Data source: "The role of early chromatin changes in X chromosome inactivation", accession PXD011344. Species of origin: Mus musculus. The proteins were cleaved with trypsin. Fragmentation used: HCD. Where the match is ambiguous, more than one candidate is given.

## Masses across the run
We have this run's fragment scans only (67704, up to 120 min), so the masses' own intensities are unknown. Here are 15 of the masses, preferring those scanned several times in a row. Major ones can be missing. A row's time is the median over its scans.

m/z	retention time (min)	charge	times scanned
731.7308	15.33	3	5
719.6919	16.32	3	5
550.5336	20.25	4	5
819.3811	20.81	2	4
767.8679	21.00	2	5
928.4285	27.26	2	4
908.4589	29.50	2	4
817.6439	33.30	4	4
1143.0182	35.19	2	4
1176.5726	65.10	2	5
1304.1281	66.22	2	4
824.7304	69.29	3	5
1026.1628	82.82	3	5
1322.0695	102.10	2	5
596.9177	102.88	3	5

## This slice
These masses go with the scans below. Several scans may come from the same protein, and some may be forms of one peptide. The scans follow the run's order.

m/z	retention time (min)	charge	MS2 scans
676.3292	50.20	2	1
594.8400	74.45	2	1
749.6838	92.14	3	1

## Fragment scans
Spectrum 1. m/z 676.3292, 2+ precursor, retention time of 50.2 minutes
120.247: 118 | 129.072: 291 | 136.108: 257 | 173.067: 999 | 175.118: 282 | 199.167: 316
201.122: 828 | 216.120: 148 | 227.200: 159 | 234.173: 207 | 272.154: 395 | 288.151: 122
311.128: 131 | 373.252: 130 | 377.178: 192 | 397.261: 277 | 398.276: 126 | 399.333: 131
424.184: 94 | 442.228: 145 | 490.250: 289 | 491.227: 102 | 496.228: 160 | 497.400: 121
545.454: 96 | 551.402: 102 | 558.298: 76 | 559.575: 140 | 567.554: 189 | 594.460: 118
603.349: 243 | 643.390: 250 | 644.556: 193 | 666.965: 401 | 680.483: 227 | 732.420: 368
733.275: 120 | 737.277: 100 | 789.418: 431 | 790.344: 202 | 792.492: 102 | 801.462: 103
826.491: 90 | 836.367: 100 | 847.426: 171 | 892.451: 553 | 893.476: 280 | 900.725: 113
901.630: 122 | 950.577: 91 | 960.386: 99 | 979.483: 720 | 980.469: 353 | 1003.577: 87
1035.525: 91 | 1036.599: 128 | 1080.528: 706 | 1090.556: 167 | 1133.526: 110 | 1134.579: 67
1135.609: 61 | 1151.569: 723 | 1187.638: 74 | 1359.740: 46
Labelled peaks:
* 175.118 = y(1)
* 201.122 = b(2)
* 272.154 = b(3)
* 377.178 = y(3)
* 442.228 = b(5)-H2O
* 490.250 = y(4)
* 603.349 = y(5)
* 789.418 = y(7)
* 892.451 = y(8)
* 979.483 = y(9)
* 1080.528 = y(10)
* 1133.526 = y(11)-H2O
* 1151.569 = y(11)
Candidate: SLATSCGEILSDR
P(correct): 99%
Protein: Protein Shroom2 (Shroom2, A2ALU4)

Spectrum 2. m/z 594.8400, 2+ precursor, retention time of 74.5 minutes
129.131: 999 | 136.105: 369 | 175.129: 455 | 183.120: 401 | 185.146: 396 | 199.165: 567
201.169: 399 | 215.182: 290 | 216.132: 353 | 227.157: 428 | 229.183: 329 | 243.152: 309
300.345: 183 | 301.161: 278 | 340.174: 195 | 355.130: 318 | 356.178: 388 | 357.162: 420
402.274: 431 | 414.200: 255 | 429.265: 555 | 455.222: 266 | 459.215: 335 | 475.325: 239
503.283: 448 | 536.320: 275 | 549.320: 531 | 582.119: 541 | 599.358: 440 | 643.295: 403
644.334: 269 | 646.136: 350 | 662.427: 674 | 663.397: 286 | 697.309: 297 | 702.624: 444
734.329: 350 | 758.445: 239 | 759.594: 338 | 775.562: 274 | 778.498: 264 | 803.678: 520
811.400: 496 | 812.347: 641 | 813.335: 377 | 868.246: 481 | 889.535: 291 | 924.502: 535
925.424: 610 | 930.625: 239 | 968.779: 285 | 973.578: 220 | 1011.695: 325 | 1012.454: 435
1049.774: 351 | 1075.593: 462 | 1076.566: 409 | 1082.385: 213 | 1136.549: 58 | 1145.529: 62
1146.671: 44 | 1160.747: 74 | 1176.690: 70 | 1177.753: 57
Labelled peaks:
* 414.200 = b(4)
* 549.320 = y(4)
* 758.445 = y(6)-NH3
* 889.535 = y(7)
* 1075.593 = y(9)
Candidate: IGENLLFNLR
P(correct): 90%
Protein: a variant or close relative of Uncharacterized protein C19orf47 homolog (Q8R3Y5)

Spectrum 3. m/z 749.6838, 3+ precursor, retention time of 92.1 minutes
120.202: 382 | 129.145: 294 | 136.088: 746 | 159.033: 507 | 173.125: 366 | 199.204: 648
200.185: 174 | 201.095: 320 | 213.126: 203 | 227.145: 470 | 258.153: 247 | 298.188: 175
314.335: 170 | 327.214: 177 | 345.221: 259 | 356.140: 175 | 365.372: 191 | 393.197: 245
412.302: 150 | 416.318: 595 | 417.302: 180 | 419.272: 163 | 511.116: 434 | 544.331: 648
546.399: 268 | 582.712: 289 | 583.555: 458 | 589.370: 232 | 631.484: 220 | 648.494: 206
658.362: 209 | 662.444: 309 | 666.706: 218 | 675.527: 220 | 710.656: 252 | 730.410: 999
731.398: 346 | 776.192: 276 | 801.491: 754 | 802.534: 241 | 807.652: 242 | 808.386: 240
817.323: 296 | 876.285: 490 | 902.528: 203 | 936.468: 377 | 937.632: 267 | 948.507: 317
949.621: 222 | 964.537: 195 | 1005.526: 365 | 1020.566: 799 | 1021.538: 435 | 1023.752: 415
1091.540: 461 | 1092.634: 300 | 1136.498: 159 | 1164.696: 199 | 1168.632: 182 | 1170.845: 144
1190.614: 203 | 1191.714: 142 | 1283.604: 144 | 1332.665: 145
Labelled peaks:
* 136.088 = y(2)-NH3(2+)
* 327.214 = y(3)-H2O
* 345.221 = y(3)
* 544.331 = y(5)
* 730.410 = y(6)
* 948.507 = y(8)
* 1005.526 = y(9)
* 1168.632 = y(10)
* 1283.604 = y(11)
Candidate: YDGTVAEVEDYGFAWQAGLR
P(correct): 90%
Protein: Signal-induced proliferation-associated 1-like protein 3 (Sipa1l3, G3X9J0)

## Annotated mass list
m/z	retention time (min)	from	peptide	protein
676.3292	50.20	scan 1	SLATSCGEILSDR	Shroom2
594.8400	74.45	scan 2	IGENLLFNLR	a variant or close relative of Uncharacterized protein C19orf47 homolog (Q8R3Y5)
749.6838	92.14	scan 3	YDGTVAEVEDYGFAWQAGLR	Sipa1l3